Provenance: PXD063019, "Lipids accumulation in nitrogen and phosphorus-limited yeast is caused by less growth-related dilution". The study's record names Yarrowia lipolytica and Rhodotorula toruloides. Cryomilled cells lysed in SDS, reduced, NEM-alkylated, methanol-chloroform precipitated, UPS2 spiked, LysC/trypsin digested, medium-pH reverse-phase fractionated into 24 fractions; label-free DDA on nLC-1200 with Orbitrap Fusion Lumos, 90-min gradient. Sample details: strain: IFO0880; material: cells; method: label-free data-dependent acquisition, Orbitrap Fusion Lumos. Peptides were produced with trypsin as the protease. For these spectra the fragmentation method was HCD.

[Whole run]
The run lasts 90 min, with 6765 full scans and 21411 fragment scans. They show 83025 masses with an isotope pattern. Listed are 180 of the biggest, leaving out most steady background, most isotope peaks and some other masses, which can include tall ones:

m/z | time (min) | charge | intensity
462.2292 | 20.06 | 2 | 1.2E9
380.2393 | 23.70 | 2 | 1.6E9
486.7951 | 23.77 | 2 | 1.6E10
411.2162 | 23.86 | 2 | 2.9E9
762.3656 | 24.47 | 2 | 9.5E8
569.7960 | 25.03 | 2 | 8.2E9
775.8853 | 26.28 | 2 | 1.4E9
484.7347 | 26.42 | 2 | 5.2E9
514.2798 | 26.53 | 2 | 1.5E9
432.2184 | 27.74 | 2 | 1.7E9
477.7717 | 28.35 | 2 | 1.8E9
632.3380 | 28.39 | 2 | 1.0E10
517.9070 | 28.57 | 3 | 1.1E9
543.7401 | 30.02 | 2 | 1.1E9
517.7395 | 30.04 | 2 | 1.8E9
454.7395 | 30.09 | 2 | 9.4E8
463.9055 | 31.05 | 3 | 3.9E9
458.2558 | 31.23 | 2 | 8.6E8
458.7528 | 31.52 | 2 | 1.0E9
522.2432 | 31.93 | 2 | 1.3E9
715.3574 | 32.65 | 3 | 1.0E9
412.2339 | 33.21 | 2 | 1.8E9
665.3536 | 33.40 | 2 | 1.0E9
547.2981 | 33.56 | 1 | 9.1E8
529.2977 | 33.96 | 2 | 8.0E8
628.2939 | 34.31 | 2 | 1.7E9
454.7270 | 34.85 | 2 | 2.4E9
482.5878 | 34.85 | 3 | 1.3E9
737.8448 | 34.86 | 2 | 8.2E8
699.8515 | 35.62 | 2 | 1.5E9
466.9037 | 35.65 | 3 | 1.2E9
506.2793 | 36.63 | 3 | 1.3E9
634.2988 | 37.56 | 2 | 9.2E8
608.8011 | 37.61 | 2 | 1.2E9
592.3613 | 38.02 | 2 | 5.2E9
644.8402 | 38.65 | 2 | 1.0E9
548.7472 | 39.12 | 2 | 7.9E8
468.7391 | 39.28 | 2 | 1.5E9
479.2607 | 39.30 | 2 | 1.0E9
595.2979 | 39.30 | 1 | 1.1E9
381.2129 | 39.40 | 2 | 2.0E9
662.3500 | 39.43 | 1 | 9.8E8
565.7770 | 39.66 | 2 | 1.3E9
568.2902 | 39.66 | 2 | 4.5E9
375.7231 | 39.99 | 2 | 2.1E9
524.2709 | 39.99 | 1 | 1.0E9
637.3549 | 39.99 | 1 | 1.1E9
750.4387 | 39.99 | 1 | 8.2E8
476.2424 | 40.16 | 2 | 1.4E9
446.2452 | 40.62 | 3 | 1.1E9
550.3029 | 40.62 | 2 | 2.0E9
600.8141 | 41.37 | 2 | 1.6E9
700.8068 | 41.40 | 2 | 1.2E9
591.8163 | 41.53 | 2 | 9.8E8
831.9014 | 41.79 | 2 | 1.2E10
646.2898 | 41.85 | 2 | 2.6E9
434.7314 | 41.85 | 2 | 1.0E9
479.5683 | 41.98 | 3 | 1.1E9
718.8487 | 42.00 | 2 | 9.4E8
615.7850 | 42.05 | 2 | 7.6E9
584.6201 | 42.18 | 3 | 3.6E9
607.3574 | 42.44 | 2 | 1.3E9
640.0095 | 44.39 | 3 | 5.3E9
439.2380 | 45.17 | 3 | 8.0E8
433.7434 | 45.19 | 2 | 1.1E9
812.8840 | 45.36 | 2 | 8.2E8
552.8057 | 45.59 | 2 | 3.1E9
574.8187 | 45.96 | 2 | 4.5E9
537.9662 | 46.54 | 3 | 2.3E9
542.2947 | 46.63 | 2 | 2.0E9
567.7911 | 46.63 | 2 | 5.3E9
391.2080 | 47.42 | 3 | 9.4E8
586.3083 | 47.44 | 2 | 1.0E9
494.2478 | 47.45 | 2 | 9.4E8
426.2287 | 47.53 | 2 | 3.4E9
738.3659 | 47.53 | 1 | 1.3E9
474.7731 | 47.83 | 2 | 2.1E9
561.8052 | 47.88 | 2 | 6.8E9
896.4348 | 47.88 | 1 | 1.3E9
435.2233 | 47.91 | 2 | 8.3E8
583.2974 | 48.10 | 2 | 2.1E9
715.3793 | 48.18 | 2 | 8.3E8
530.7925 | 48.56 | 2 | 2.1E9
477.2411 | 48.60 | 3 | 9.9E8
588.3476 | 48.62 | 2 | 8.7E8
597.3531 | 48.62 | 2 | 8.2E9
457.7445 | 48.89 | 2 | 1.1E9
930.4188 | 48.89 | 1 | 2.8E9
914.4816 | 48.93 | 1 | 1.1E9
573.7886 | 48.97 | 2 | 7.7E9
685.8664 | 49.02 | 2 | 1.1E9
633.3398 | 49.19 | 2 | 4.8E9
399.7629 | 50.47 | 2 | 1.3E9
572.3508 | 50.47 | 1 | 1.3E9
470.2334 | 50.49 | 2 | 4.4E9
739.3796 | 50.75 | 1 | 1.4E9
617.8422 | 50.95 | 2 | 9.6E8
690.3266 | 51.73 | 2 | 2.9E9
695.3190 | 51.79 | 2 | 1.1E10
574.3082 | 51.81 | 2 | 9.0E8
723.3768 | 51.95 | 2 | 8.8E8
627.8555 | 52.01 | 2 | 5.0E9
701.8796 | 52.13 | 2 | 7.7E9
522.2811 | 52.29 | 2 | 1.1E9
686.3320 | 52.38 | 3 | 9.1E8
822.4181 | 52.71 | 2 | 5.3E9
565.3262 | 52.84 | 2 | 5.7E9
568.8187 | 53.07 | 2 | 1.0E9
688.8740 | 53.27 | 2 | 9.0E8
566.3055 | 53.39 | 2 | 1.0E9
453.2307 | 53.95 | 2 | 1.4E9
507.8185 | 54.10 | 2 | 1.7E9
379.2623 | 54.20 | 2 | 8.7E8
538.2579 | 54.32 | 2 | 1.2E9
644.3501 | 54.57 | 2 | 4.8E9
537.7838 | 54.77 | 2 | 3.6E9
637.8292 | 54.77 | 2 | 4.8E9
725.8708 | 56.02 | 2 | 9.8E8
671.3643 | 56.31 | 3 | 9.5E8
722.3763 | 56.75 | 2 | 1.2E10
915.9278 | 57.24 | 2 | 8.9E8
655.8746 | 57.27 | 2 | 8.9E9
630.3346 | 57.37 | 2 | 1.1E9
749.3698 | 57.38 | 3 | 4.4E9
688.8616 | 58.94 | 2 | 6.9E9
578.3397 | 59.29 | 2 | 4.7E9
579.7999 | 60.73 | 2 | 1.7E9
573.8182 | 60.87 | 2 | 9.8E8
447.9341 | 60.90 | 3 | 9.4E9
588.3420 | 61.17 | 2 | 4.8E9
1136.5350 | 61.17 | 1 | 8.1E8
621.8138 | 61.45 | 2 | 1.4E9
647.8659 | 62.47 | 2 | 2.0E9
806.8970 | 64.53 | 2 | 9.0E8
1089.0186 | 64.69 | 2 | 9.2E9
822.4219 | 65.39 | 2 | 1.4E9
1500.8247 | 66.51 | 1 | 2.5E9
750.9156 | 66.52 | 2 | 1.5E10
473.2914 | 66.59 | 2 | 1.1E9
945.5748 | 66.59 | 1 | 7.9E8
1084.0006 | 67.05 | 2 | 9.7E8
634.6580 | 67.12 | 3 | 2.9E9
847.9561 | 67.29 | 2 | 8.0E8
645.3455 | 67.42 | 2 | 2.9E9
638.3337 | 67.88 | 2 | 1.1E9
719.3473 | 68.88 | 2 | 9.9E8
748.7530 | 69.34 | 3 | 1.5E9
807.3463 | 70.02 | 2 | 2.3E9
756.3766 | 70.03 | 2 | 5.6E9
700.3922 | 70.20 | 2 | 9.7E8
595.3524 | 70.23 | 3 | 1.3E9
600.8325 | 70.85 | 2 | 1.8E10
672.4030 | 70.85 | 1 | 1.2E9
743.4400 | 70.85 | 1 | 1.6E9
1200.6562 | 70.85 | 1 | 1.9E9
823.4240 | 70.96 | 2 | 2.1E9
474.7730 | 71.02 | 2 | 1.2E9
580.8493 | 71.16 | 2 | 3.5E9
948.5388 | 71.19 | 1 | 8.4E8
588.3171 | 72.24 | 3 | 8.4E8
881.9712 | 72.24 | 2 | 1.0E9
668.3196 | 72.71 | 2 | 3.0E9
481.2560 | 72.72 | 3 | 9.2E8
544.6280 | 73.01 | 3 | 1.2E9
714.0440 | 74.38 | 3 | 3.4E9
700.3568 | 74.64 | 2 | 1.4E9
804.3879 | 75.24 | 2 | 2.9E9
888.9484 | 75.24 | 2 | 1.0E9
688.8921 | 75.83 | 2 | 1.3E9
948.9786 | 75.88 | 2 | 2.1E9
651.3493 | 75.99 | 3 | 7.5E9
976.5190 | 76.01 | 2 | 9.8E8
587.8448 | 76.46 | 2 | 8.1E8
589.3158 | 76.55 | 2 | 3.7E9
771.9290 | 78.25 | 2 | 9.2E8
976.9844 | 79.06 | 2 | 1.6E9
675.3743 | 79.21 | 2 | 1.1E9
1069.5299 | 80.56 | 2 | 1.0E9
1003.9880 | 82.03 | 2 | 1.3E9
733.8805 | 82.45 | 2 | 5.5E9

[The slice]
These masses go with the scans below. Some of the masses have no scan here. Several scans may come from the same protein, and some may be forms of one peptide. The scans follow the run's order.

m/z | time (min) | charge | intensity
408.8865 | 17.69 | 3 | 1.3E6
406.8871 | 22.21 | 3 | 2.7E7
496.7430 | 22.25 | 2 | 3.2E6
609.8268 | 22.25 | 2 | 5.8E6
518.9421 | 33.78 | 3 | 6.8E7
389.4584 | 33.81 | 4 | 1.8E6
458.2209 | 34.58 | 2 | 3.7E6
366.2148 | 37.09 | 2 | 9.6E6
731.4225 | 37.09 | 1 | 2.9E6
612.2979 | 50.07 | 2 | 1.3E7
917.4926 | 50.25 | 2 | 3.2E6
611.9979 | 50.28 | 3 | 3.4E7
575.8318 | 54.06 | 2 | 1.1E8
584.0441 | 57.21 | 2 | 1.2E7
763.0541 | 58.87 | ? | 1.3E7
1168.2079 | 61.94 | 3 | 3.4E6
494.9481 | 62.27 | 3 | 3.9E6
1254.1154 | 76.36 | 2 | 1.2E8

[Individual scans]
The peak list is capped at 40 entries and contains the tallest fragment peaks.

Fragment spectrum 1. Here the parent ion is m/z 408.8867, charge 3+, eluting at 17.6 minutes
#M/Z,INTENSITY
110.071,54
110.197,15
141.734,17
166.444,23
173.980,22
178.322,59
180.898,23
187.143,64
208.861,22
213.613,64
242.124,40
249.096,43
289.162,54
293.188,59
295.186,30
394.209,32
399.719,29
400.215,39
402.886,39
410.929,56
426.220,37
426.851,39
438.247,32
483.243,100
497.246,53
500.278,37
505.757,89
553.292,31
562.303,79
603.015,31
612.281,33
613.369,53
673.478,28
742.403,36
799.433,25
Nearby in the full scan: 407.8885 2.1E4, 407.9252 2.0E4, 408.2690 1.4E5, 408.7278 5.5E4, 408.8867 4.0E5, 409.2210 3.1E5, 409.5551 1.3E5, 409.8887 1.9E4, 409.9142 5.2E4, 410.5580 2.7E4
What each peak is:
* 110.071 = immonium H
* 187.143 = a2
* 213.613 = y3^2+
* 242.124 = y4^2+
* 289.162 = y2
* 400.215 = b7^2+
* 402.886 = prec-H2O^3+
* 426.220 = y3
* 483.243 = y4
* 497.246 = y8-NH3^2+
* 500.278 = b4
* 505.757 = y8^2+
* 553.292 = y9-H2O^2+
* 562.303 = y9^2+
* 612.281 = y5
* 613.369 = b5
* 742.403 = b6
* 799.433 = b7
Assignment: TLRELEGHNR [confident, 99%]
Protein: Pre-mRNA-splicing factor CEF1 (FGENESH: predicted gene_3.423, A0A0K3CFY4)

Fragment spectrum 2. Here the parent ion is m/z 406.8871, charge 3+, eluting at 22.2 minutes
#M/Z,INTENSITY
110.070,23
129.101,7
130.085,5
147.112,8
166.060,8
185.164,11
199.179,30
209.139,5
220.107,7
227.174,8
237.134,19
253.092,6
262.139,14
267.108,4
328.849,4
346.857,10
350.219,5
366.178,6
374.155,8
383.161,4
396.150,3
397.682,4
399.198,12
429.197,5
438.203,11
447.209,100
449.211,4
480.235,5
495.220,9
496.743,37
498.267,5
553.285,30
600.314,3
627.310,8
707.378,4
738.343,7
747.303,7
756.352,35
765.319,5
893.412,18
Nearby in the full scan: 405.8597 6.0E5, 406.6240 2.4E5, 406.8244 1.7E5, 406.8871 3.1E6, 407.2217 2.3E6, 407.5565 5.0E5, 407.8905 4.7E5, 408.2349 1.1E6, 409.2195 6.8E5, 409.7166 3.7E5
What each peak is:
* 110.070 = immonium H
* 129.101 = y1-H2O
* 130.085 = y1-NH3
* 147.112 = y1
* 199.179 = a2
* 209.139 = int. VH-CO
* 227.174 = b2
* 237.134 = int. VH
* 253.092 = int. HD
* 262.139 = y2
* 267.108 = int. HE
* 350.219 = int. LVH
* 366.178 = int. VHE
* 396.150 = int. HEE
* 399.198 = y3
* 438.203 = y7-H2O^2+
* 447.209 = y7^2+
* 495.220 = int. VHEE
* 496.743 = y8^2+
* 498.267 = y4
* 553.285 = y9^2+
* 627.310 = y5
* 738.343 = y6-H2O
* 756.352 = y6
* 893.412 = y7
Assignment: LLVHEEVHDK [confident, 99%]
Protein: BY PROTMAP: gi|472581701|gb|EMS19424.1| aldehyde dehydrogenase, mitochondrial [Rhodosporidium toruloides NP11] gi|647398335|emb|CDR42149.1| RHTO0S06e10352g1_1 [Rhodosporidium toruloides] (FGENESH: predicted gene_3.594, A0A0K3CCJ4)

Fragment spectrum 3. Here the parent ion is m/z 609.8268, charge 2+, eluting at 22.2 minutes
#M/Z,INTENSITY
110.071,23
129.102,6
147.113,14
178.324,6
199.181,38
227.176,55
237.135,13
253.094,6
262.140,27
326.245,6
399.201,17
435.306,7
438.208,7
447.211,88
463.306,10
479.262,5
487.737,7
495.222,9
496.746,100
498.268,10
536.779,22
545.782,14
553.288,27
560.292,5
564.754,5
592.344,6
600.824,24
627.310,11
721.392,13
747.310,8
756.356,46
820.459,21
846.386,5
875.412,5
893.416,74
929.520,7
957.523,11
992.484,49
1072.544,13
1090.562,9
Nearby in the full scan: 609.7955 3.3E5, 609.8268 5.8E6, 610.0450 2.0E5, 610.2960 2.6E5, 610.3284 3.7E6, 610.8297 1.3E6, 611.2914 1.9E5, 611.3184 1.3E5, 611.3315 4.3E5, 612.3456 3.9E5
Same neutral mass as scan 2, at another charge and at about the same time. Recurring here: scan 2's y3, y4, y5, y6, y7, y7^2+, y8^2+ and y9^2+.
What each peak is:
* 110.071 = immonium H
* 129.102 = y1-H2O
* 147.113 = y1
* 199.181 = a2
* 227.176 = b2
* 237.135 = int. VH
* 253.094 = int. HD
* 262.140 = y2
* 326.245 = b3
* 399.201 = y3
* 435.306 = a4
* 438.208 = y7-H2O^2+
* 447.211 = y7^2+
* 463.306 = b4
* 479.262 = b8^2+
* 487.737 = y8-H2O^2+
* 495.222 = int. VHEE
* 496.746 = y8^2+
* 498.268 = y4
* 536.779 = b9^2+
* 553.288 = y9^2+
* 592.344 = b5
* 600.824 = prec-H2O^2+
* 627.310 = y5
* 721.392 = b6
* 756.356 = y6
* 820.459 = b7
* 875.412 = y7-H2O
* 893.416 = y7
* 929.520 = a8
* 957.523 = b8
* 992.484 = y8
* 1072.544 = b9
Assignment: LLVHEEVHDK [confident, 99%]
Protein: BY PROTMAP: gi|472581701|gb|EMS19424.1| aldehyde dehydrogenase, mitochondrial [Rhodosporidium toruloides NP11] gi|647398335|emb|CDR42149.1| RHTO0S06e10352g1_1 [Rhodosporidium toruloides] (FGENESH: predicted gene_3.594, A0A0K3CCJ4)

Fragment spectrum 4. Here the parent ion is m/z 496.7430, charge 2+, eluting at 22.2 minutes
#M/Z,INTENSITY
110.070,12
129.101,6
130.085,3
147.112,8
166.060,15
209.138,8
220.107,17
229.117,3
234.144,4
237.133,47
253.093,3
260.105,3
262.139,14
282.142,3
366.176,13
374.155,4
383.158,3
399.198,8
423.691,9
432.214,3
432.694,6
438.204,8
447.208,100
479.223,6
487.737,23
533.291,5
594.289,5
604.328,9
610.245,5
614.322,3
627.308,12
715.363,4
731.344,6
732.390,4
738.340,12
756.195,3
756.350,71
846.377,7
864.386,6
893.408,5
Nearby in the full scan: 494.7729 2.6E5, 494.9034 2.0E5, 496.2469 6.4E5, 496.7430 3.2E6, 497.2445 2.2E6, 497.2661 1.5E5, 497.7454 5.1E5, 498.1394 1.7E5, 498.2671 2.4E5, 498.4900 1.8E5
Against scan 3, this peptide measures about 226.17 Da lighter. The two peak together, so the shorter may have broken off the longer in the ion source. Shared peaks include that scan's y1, y2, y3, y5, y6, y7 and y7^2+. Moved by the same mass: scan 3's b4 to 237.133 (b2 here), b5 to 366.176 (b3 here), b7 to 594.289 (b5 here), b8 to 731.344 (b6 here), b9 to 846.377 (b7 here).
What each peak is:
* 110.070 = immonium H
* 129.101 = y1-H2O
* 130.085 = y1-NH3
* 147.112 = y1
* 209.138 = a2
* 229.117 = int. EV
* 237.133 = b2
* 253.093 = int. HD
* 262.139 = y2
* 366.176 = b3
* 399.198 = y3
* 423.691 = b7^2+
* 438.204 = y7-H2O^2+
* 447.208 = y7^2+
* 487.737 = prec-H2O^2+
* 594.289 = b5
* 627.308 = y5
* 731.344 = b6
* 738.340 = y6-H2O
* 756.350 = y6
* 846.377 = b7
* 893.408 = y7
Assignment: VHEEVHDK [confident, 99%]
Protein: BY PROTMAP: gi|472581701|gb|EMS19424.1| aldehyde dehydrogenase, mitochondrial [Rhodosporidium toruloides NP11] gi|647398335|emb|CDR42149.1| RHTO0S06e10352g1_1 [Rhodosporidium toruloides] (FGENESH: predicted gene_3.594, A0A0K3CCJ4)

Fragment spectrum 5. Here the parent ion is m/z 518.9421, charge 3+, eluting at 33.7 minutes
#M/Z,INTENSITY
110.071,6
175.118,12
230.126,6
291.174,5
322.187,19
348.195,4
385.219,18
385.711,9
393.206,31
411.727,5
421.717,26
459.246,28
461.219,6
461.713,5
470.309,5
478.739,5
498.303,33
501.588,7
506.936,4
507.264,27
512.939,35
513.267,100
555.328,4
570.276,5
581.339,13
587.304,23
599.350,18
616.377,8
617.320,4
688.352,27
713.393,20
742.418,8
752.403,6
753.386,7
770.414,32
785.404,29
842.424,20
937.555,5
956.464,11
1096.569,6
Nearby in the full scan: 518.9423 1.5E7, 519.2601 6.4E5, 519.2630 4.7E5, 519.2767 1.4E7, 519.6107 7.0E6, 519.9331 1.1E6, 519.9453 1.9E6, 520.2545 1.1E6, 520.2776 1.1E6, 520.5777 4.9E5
What each peak is:
* 110.071 = immonium H
* 175.118 = y1
* 230.126 = y3^2+
* 291.174 = b5-H2O^2+
* 322.187 = y2
* 348.195 = b6-H2O^2+
* 385.219 = b3
* 385.711 = b7^2+
* 393.206 = y6^2+
* 421.717 = y7^2+
* 459.246 = y3
* 470.309 = a4
* 478.739 = y8^2+
* 498.303 = b4
* 512.939 = prec-H2O^3+
* 513.267 = prec-NH3^3+
* 570.276 = y4-NH3
* 581.339 = b5-H2O
* 587.304 = y4
* 599.350 = b5
* 617.320 = b11^2+
* 688.352 = y5
* 713.393 = b6
* 742.418 = a7
* 752.403 = b7-H2O
* 753.386 = b7-NH3
* 770.414 = b7
* 785.404 = y6
* 842.424 = y7
* 956.464 = y8
* 1096.569 = b10
Assignment: RDLITNGPTQHFR [confident, 99%]
Protein: MFS monosaccharide transporter (Rt10032_c15g5546, A0A511KMA7)

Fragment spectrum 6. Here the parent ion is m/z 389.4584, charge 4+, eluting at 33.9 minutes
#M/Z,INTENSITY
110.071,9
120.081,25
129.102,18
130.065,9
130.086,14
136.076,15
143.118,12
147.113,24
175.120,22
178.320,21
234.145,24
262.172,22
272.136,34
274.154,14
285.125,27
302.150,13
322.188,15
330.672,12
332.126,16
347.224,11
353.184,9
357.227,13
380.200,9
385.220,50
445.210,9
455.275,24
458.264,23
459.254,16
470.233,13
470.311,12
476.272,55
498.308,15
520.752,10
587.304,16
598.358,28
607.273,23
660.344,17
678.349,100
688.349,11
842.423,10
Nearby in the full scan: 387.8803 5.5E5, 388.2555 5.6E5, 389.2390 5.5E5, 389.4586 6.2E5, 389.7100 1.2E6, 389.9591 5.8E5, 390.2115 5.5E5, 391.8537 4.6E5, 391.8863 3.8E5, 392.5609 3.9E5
The same neutral mass as scan 5, in a different charge state and at about the same time. The peaks in common include that scan's b3, b4, y1, y2, y3, y4, y5 and y7.
What each peak is:
* 110.071 = immonium H
* 120.081 = immonium F
* 175.120 = y1
* 272.136 = b2
* 322.188 = y2
* 353.184 = y9^3+
* 357.227 = a3
* 385.220 = b3
* 459.254 = y3
* 470.233 = y8-NH3^2+
* 470.311 = a4
* 498.308 = b4
* 520.752 = y9-NH3^2+
* 587.304 = y4
* 688.349 = y5
* 842.423 = y7
Assignment: RDLITNGPTQHFR [confident, 99%]
Protein: MFS monosaccharide transporter (Rt10032_c15g5546, A0A511KMA7)

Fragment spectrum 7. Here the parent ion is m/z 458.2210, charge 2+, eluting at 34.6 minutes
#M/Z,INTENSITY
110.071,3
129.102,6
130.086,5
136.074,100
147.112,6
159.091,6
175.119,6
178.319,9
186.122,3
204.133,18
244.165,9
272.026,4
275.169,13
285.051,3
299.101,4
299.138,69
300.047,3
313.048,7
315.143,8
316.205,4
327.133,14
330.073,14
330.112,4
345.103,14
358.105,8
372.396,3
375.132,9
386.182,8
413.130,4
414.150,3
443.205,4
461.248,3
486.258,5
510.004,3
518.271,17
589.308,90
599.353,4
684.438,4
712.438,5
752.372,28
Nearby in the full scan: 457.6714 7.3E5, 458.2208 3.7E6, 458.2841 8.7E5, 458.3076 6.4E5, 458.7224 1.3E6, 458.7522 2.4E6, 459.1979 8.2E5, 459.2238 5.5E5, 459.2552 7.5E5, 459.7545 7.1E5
What each peak is:
* 129.102 = y1-H2O
* 130.086 = y1-NH3
* 136.074 = immonium Y
* 147.112 = y1
* 159.091 = immonium W
* 186.122 = y2-H2O
* 204.133 = y2
* 275.169 = y3
* 299.138 = a2
* 315.143 = int. AGW
* 327.133 = b2
* 386.182 = int. AGWA
* 461.248 = y4
* 518.271 = y5
* 589.308 = y6
* 752.372 = y7
Assignment: YYAGWAGK [confident, 99%]
Protein: BY PROTMAP: gi|472581701|gb|EMS19424.1| aldehyde dehydrogenase, mitochondrial [Rhodosporidium toruloides NP11] gi|647398335|emb|CDR42149.1| RHTO0S06e10352g1_1 [Rhodosporidium toruloides] (FGENESH: predicted gene_3.594, A0A0K3CCJ4)

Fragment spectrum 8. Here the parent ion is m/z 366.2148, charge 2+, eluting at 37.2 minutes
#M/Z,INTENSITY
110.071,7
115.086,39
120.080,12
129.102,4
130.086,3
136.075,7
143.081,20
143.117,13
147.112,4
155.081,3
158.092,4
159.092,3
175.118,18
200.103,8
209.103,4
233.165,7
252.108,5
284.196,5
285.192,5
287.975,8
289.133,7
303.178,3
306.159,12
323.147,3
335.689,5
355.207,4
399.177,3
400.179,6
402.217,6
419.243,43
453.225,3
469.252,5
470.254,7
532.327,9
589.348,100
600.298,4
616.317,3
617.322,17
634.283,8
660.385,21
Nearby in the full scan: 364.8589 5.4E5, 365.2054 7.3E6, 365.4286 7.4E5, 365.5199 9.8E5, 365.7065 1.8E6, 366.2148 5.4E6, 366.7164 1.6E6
What each peak is:
* 115.086 = a2
* 143.081 = b2
* 158.092 = y1-NH3
* 175.118 = y1
* 200.103 = b3
* 284.196 = int. GIL
* 289.133 = y2-NH3
* 306.159 = y2
* 402.217 = y3-NH3
* 419.243 = y3
* 532.327 = y4
* 589.348 = y5
* 660.385 = y6
Assignment: AAGILMR [confident, 98%]
Protein: Pre-mRNA-splicing factor CEF1 (FGENESH: predicted gene_3.423, A0A0K3CFY4)

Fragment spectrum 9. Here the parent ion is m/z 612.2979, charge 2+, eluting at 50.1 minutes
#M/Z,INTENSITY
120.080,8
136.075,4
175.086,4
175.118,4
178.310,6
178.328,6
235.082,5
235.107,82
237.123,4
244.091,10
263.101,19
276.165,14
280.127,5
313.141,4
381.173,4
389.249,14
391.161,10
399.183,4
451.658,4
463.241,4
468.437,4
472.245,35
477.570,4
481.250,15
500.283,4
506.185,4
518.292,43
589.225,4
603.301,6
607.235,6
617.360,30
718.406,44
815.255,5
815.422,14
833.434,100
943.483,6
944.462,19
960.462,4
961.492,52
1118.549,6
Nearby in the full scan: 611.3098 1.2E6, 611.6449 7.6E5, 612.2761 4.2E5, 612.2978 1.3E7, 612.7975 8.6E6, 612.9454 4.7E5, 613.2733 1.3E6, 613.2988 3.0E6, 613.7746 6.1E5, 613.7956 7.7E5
What each peak is:
* 120.080 = immonium F
* 175.118 = y1
* 235.107 = a2
* 244.091 = int. QD
* 263.101 = b2
* 276.165 = y2
* 389.249 = y3
* 391.161 = b3
* 472.245 = y8-H2O^2+
* 481.250 = y8^2+
* 500.283 = y4-H2O
* 506.185 = b4
* 518.292 = y4
* 589.225 = b5-H2O
* 607.235 = b5
* 617.360 = y5
* 718.406 = y6
* 815.422 = y7-H2O
* 833.434 = y7
* 943.483 = y8-H2O
* 944.462 = y8-NH3
* 961.492 = y8
Assignment: DFQDTVEITR [confident, 99%]
Protein: Cytochrome P450 (AAT19DRAFT_10304, A0A2T0A0A8)

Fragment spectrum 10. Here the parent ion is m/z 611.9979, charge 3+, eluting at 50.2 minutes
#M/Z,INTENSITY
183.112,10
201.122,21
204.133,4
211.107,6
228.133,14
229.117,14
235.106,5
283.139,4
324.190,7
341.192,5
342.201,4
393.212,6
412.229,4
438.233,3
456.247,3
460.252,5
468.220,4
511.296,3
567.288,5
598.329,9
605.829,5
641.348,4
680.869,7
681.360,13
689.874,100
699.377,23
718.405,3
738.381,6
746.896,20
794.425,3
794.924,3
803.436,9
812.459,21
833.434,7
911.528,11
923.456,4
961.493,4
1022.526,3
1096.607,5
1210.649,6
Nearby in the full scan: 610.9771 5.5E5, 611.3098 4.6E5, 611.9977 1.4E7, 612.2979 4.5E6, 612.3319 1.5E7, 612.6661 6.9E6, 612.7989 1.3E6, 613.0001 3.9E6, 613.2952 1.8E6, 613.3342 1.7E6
What each peak is:
* 201.122 = a2
* 204.133 = y2
* 211.107 = b2-H2O
* 228.133 = int. LN
* 229.117 = b2
* 283.139 = int. NPA
* 324.190 = b3-H2O
* 341.192 = y3
* 342.201 = b3
* 412.229 = y4
* 438.233 = b4-H2O
* 456.247 = b4
* 468.220 = int. PANGQ
* 511.296 = y5
* 567.288 = int. PANGQV
* 598.329 = y6
* 605.829 = y12^2+
* 641.348 = y13^2+
* 680.869 = y14-H2O^2+
* 681.360 = y7-H2O
* 689.874 = y14^2+
* 699.377 = y7
* 738.381 = b7
* 746.896 = y15^2+
* 794.425 = y16-H2O^2+
* 794.924 = y16-NH3^2+
* 803.436 = y16^2+
* 812.459 = y8
* 911.528 = y9
* 923.456 = b9
* 1022.526 = b10
* 1096.607 = y11
* 1210.649 = y12
Assignment: EVLNPANGQVITSVAHGK [confident, 99%]
Protein: BY PROTMAP: gi|472581701|gb|EMS19424.1| aldehyde dehydrogenase, mitochondrial [Rhodosporidium toruloides NP11] gi|647398335|emb|CDR42149.1| RHTO0S06e10352g1_1 [Rhodosporidium toruloides] (FGENESH: predicted gene_3.594, A0A0K3CCJ4)

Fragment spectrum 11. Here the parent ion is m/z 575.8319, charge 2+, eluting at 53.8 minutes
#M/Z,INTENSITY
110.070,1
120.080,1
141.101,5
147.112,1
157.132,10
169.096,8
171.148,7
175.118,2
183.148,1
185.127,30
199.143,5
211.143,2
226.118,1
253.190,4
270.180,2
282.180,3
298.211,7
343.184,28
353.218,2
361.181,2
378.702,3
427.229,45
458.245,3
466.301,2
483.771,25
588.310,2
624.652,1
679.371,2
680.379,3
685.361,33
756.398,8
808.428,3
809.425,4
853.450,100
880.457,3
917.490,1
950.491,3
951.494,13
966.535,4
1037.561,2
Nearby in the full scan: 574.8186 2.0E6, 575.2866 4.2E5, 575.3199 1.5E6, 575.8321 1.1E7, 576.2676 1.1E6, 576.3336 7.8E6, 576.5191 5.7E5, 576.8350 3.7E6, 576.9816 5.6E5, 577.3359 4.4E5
What each peak is:
* 141.101 = int. PA-CO
* 157.132 = a2
* 169.096 = int. PA
* 175.118 = y1
* 183.148 = int. LP-CO
* 185.127 = b2
* 211.143 = int. LP
* 226.118 = int. PQ
* 282.180 = int. ALP
* 298.211 = b3
* 343.184 = y6^2+
* 353.218 = int. ALPA
* 361.181 = y3
* 378.702 = y7^2+
* 427.229 = y8^2+
* 466.301 = b5
* 483.771 = y9^2+
* 588.310 = y5
* 685.361 = y6
* 756.398 = y7
* 853.450 = y8
* 966.535 = y9
* 1037.561 = y10
Assignment: LALPAPQVGER [confident, 99%]
Protein: Pre-mRNA-splicing factor CEF1 (FGENESH: predicted gene_3.423, A0A0K3CFY4)

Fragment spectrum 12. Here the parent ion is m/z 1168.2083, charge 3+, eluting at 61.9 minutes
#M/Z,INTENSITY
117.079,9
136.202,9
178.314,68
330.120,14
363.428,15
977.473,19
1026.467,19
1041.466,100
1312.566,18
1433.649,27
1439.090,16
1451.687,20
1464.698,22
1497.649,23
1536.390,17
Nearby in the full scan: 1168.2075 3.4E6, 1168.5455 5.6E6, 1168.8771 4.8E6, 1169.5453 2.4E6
What each peak is:
* 1026.467 = y21^2+
* 1041.466 = y10
* 1312.566 = y13
* 1451.687 = b15
* 1464.698 = y30^2+
* 1497.649 = y15
Assignment: EGSTTVPGWHGAASLPEGTAVNADGVPTYM(+15.99)GASGNK [possible, 60%] or something else [possible, 40%]
Protein: MFS monosaccharide transporter (Rt10032_c15g5546, A0A511KMA7), if the peptide is right

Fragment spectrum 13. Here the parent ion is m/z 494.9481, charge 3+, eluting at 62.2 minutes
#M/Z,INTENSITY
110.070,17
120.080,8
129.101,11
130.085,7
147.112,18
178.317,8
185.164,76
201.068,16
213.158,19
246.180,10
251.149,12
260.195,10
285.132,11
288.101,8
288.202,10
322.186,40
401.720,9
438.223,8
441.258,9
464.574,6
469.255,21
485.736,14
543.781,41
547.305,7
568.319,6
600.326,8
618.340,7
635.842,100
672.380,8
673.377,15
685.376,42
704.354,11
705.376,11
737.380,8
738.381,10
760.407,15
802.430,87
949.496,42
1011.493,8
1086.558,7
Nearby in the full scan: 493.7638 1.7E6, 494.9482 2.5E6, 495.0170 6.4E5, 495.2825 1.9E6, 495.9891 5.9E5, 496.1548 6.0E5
What each peak is:
* 110.070 = immonium H
* 120.080 = immonium F
* 129.101 = y1-H2O
* 130.085 = y1-NH3
* 147.112 = y1
* 185.164 = a2
* 213.158 = b2
* 251.149 = int. LH
* 260.195 = y2
* 285.132 = int. HF
* 322.186 = int. ALH
* 401.720 = y8^2+
* 469.255 = int. ALHF
* 543.781 = y10^2+
* 547.305 = y5
* 600.326 = y11^2+
* 618.340 = y6
* 635.842 = y12^2+
* 685.376 = y13^2+
* 705.376 = y7
* 802.430 = y8
* 949.496 = y9
* 1086.558 = y10
Assignment: LVALHFPSAGTEIK [confident, 99%]
Protein: FYVE zinc finger-domain containing protein (AAT19DRAFT_15448, A0A2T0A781)

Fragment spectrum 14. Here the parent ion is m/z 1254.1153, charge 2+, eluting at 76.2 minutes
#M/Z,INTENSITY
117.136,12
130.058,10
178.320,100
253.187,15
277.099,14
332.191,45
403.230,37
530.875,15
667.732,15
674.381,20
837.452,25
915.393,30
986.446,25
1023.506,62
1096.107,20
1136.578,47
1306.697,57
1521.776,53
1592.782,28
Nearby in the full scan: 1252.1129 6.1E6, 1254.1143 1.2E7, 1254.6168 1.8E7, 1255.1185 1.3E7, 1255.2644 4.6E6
What each peak is:
* 332.191 = y3
* 403.230 = y4
* 674.381 = y7
* 837.452 = y8
* 915.393 = b9
* 986.446 = b10
* 1023.506 = y10
* 1136.578 = y11
* 1306.697 = y13
* 1521.776 = y15
Assignment: AIVDESGNEASQGLLGEYSALANAK [probable, 90%]
Protein: Pre-mRNA-splicing factor CEF1 (FGENESH: predicted gene_3.423, A0A0K3CFY4)

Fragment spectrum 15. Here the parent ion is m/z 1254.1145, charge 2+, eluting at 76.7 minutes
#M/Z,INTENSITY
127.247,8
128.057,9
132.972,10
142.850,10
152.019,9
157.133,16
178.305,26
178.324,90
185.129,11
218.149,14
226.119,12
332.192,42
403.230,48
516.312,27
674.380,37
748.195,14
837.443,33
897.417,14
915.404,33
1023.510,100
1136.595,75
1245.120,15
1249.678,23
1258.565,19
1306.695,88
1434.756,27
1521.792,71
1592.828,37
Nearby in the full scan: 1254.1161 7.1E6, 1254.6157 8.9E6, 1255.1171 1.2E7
The same precursor as scan 14 and at about the same time. Shared peaks include that scan's y3, y4, y7, y8, y10, y11, y13 and y15.
What each peak is:
* 157.133 = a2
* 185.129 = b2
* 218.149 = y2
* 332.192 = y3
* 403.230 = y4
* 516.312 = y5
* 674.380 = y7
* 837.443 = y8
* 915.404 = b9
* 1023.510 = y10
* 1136.595 = y11
* 1245.120 = prec-H2O^2+
* 1249.678 = y12
* 1258.565 = b13
* 1306.695 = y13
* 1434.756 = y14
* 1521.792 = y15
* 1592.828 = y16
Assignment: AIVDESGNEASQGLLGEYSALANAK [confident, 99%]
Protein: Pre-mRNA-splicing factor CEF1 (FGENESH: predicted gene_3.423, A0A0K3CFY4)

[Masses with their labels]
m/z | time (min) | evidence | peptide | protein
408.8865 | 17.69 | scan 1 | TLRELEGHNR | Pre-mRNA-splicing factor CEF1 (A0A0K3CFY4)
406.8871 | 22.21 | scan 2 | LLVHEEVHDK | BY PROTMAP: gi|472581701|gb|EMS19424.1| aldehyde dehydrogenase, mitochondrial [Rhodosporidium toruloides NP11] gi|647398335|emb|CDR42149.1| RHTO0S06e10352g1_1 [Rhodosporidium toruloides] (A0A0K3CCJ4)
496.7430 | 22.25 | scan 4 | VHEEVHDK | BY PROTMAP: gi|472581701|gb|EMS19424.1| aldehyde dehydrogenase, mitochondrial [Rhodosporidium toruloides NP11] gi|647398335|emb|CDR42149.1| RHTO0S06e10352g1_1 [Rhodosporidium toruloides] (A0A0K3CCJ4)
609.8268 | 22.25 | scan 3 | LLVHEEVHDK | BY PROTMAP: gi|472581701|gb|EMS19424.1| aldehyde dehydrogenase, mitochondrial [Rhodosporidium toruloides NP11] gi|647398335|emb|CDR42149.1| RHTO0S06e10352g1_1 [Rhodosporidium toruloides] (A0A0K3CCJ4)
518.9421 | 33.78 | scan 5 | RDLITNGPTQHFR | MFS monosaccharide transporter (A0A511KMA7)
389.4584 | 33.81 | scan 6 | RDLITNGPTQHFR | MFS monosaccharide transporter (A0A511KMA7)
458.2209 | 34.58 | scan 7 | YYAGWAGK | BY PROTMAP: gi|472581701|gb|EMS19424.1| aldehyde dehydrogenase, mitochondrial [Rhodosporidium toruloides NP11] gi|647398335|emb|CDR42149.1| RHTO0S06e10352g1_1 [Rhodosporidium toruloides] (A0A0K3CCJ4)
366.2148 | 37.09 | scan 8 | AAGILMR | Pre-mRNA-splicing factor CEF1 (A0A0K3CFY4)
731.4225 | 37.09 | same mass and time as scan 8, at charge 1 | AAGILMR | Pre-mRNA-splicing factor CEF1 (A0A0K3CFY4)
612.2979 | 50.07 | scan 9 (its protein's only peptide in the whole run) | DFQDTVEITR | Cytochrome P450 (A0A2T0A0A8) (rests on one peptide)
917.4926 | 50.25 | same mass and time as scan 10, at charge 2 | EVLNPANGQVITSVAHGK | BY PROTMAP: gi|472581701|gb|EMS19424.1| aldehyde dehydrogenase, mitochondrial [Rhodosporidium toruloides NP11] gi|647398335|emb|CDR42149.1| RHTO0S06e10352g1_1 [Rhodosporidium toruloides] (A0A0K3CCJ4)
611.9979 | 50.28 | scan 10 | EVLNPANGQVITSVAHGK | BY PROTMAP: gi|472581701|gb|EMS19424.1| aldehyde dehydrogenase, mitochondrial [Rhodosporidium toruloides NP11] gi|647398335|emb|CDR42149.1| RHTO0S06e10352g1_1 [Rhodosporidium toruloides] (A0A0K3CCJ4)
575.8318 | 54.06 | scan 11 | LALPAPQVGER | Pre-mRNA-splicing factor CEF1 (A0A0K3CFY4)
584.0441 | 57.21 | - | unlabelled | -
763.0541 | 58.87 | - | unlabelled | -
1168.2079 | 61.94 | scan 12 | EGSTTVPGWHGAASLPEGTAVNADGVPTYM(+15.99)GASGNK (uncertain) | MFS monosaccharide transporter (A0A511KMA7), if the peptide is right
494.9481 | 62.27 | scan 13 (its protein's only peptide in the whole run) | LVALHFPSAGTEIK | FYVE zinc finger-domain containing protein (A0A2T0A781) (rests on one peptide)
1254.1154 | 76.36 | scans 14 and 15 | AIVDESGNEASQGLLGEYSALANAK | Pre-mRNA-splicing factor CEF1 (A0A0K3CFY4)

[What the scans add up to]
- Scans 1, 8, 11, 14 and 15: 4 peptides of Pre-mRNA-splicing factor CEF1 (FGENESH: predicted gene_3.423, A0A0K3CFY4). These scans cover residues 202-208, 250-259, 312-322 and 339-363 of its 838 residues.
- Scans 2, 3, 4, 7 and 10: 4 peptides of BY PROTMAP: gi|472581701|gb|EMS19424.1| aldehyde dehydrogenase, mitochondrial [Rhodosporidium toruloides NP11] gi|647398335|emb|CDR42149.1| RHTO0S06e10352g1_1 [Rhodosporidium toruloides] (FGENESH: predicted gene_3.594, A0A0K3CCJ4). These scans cover residues 74-91, 166-173 and 344-353 of its 541 residues.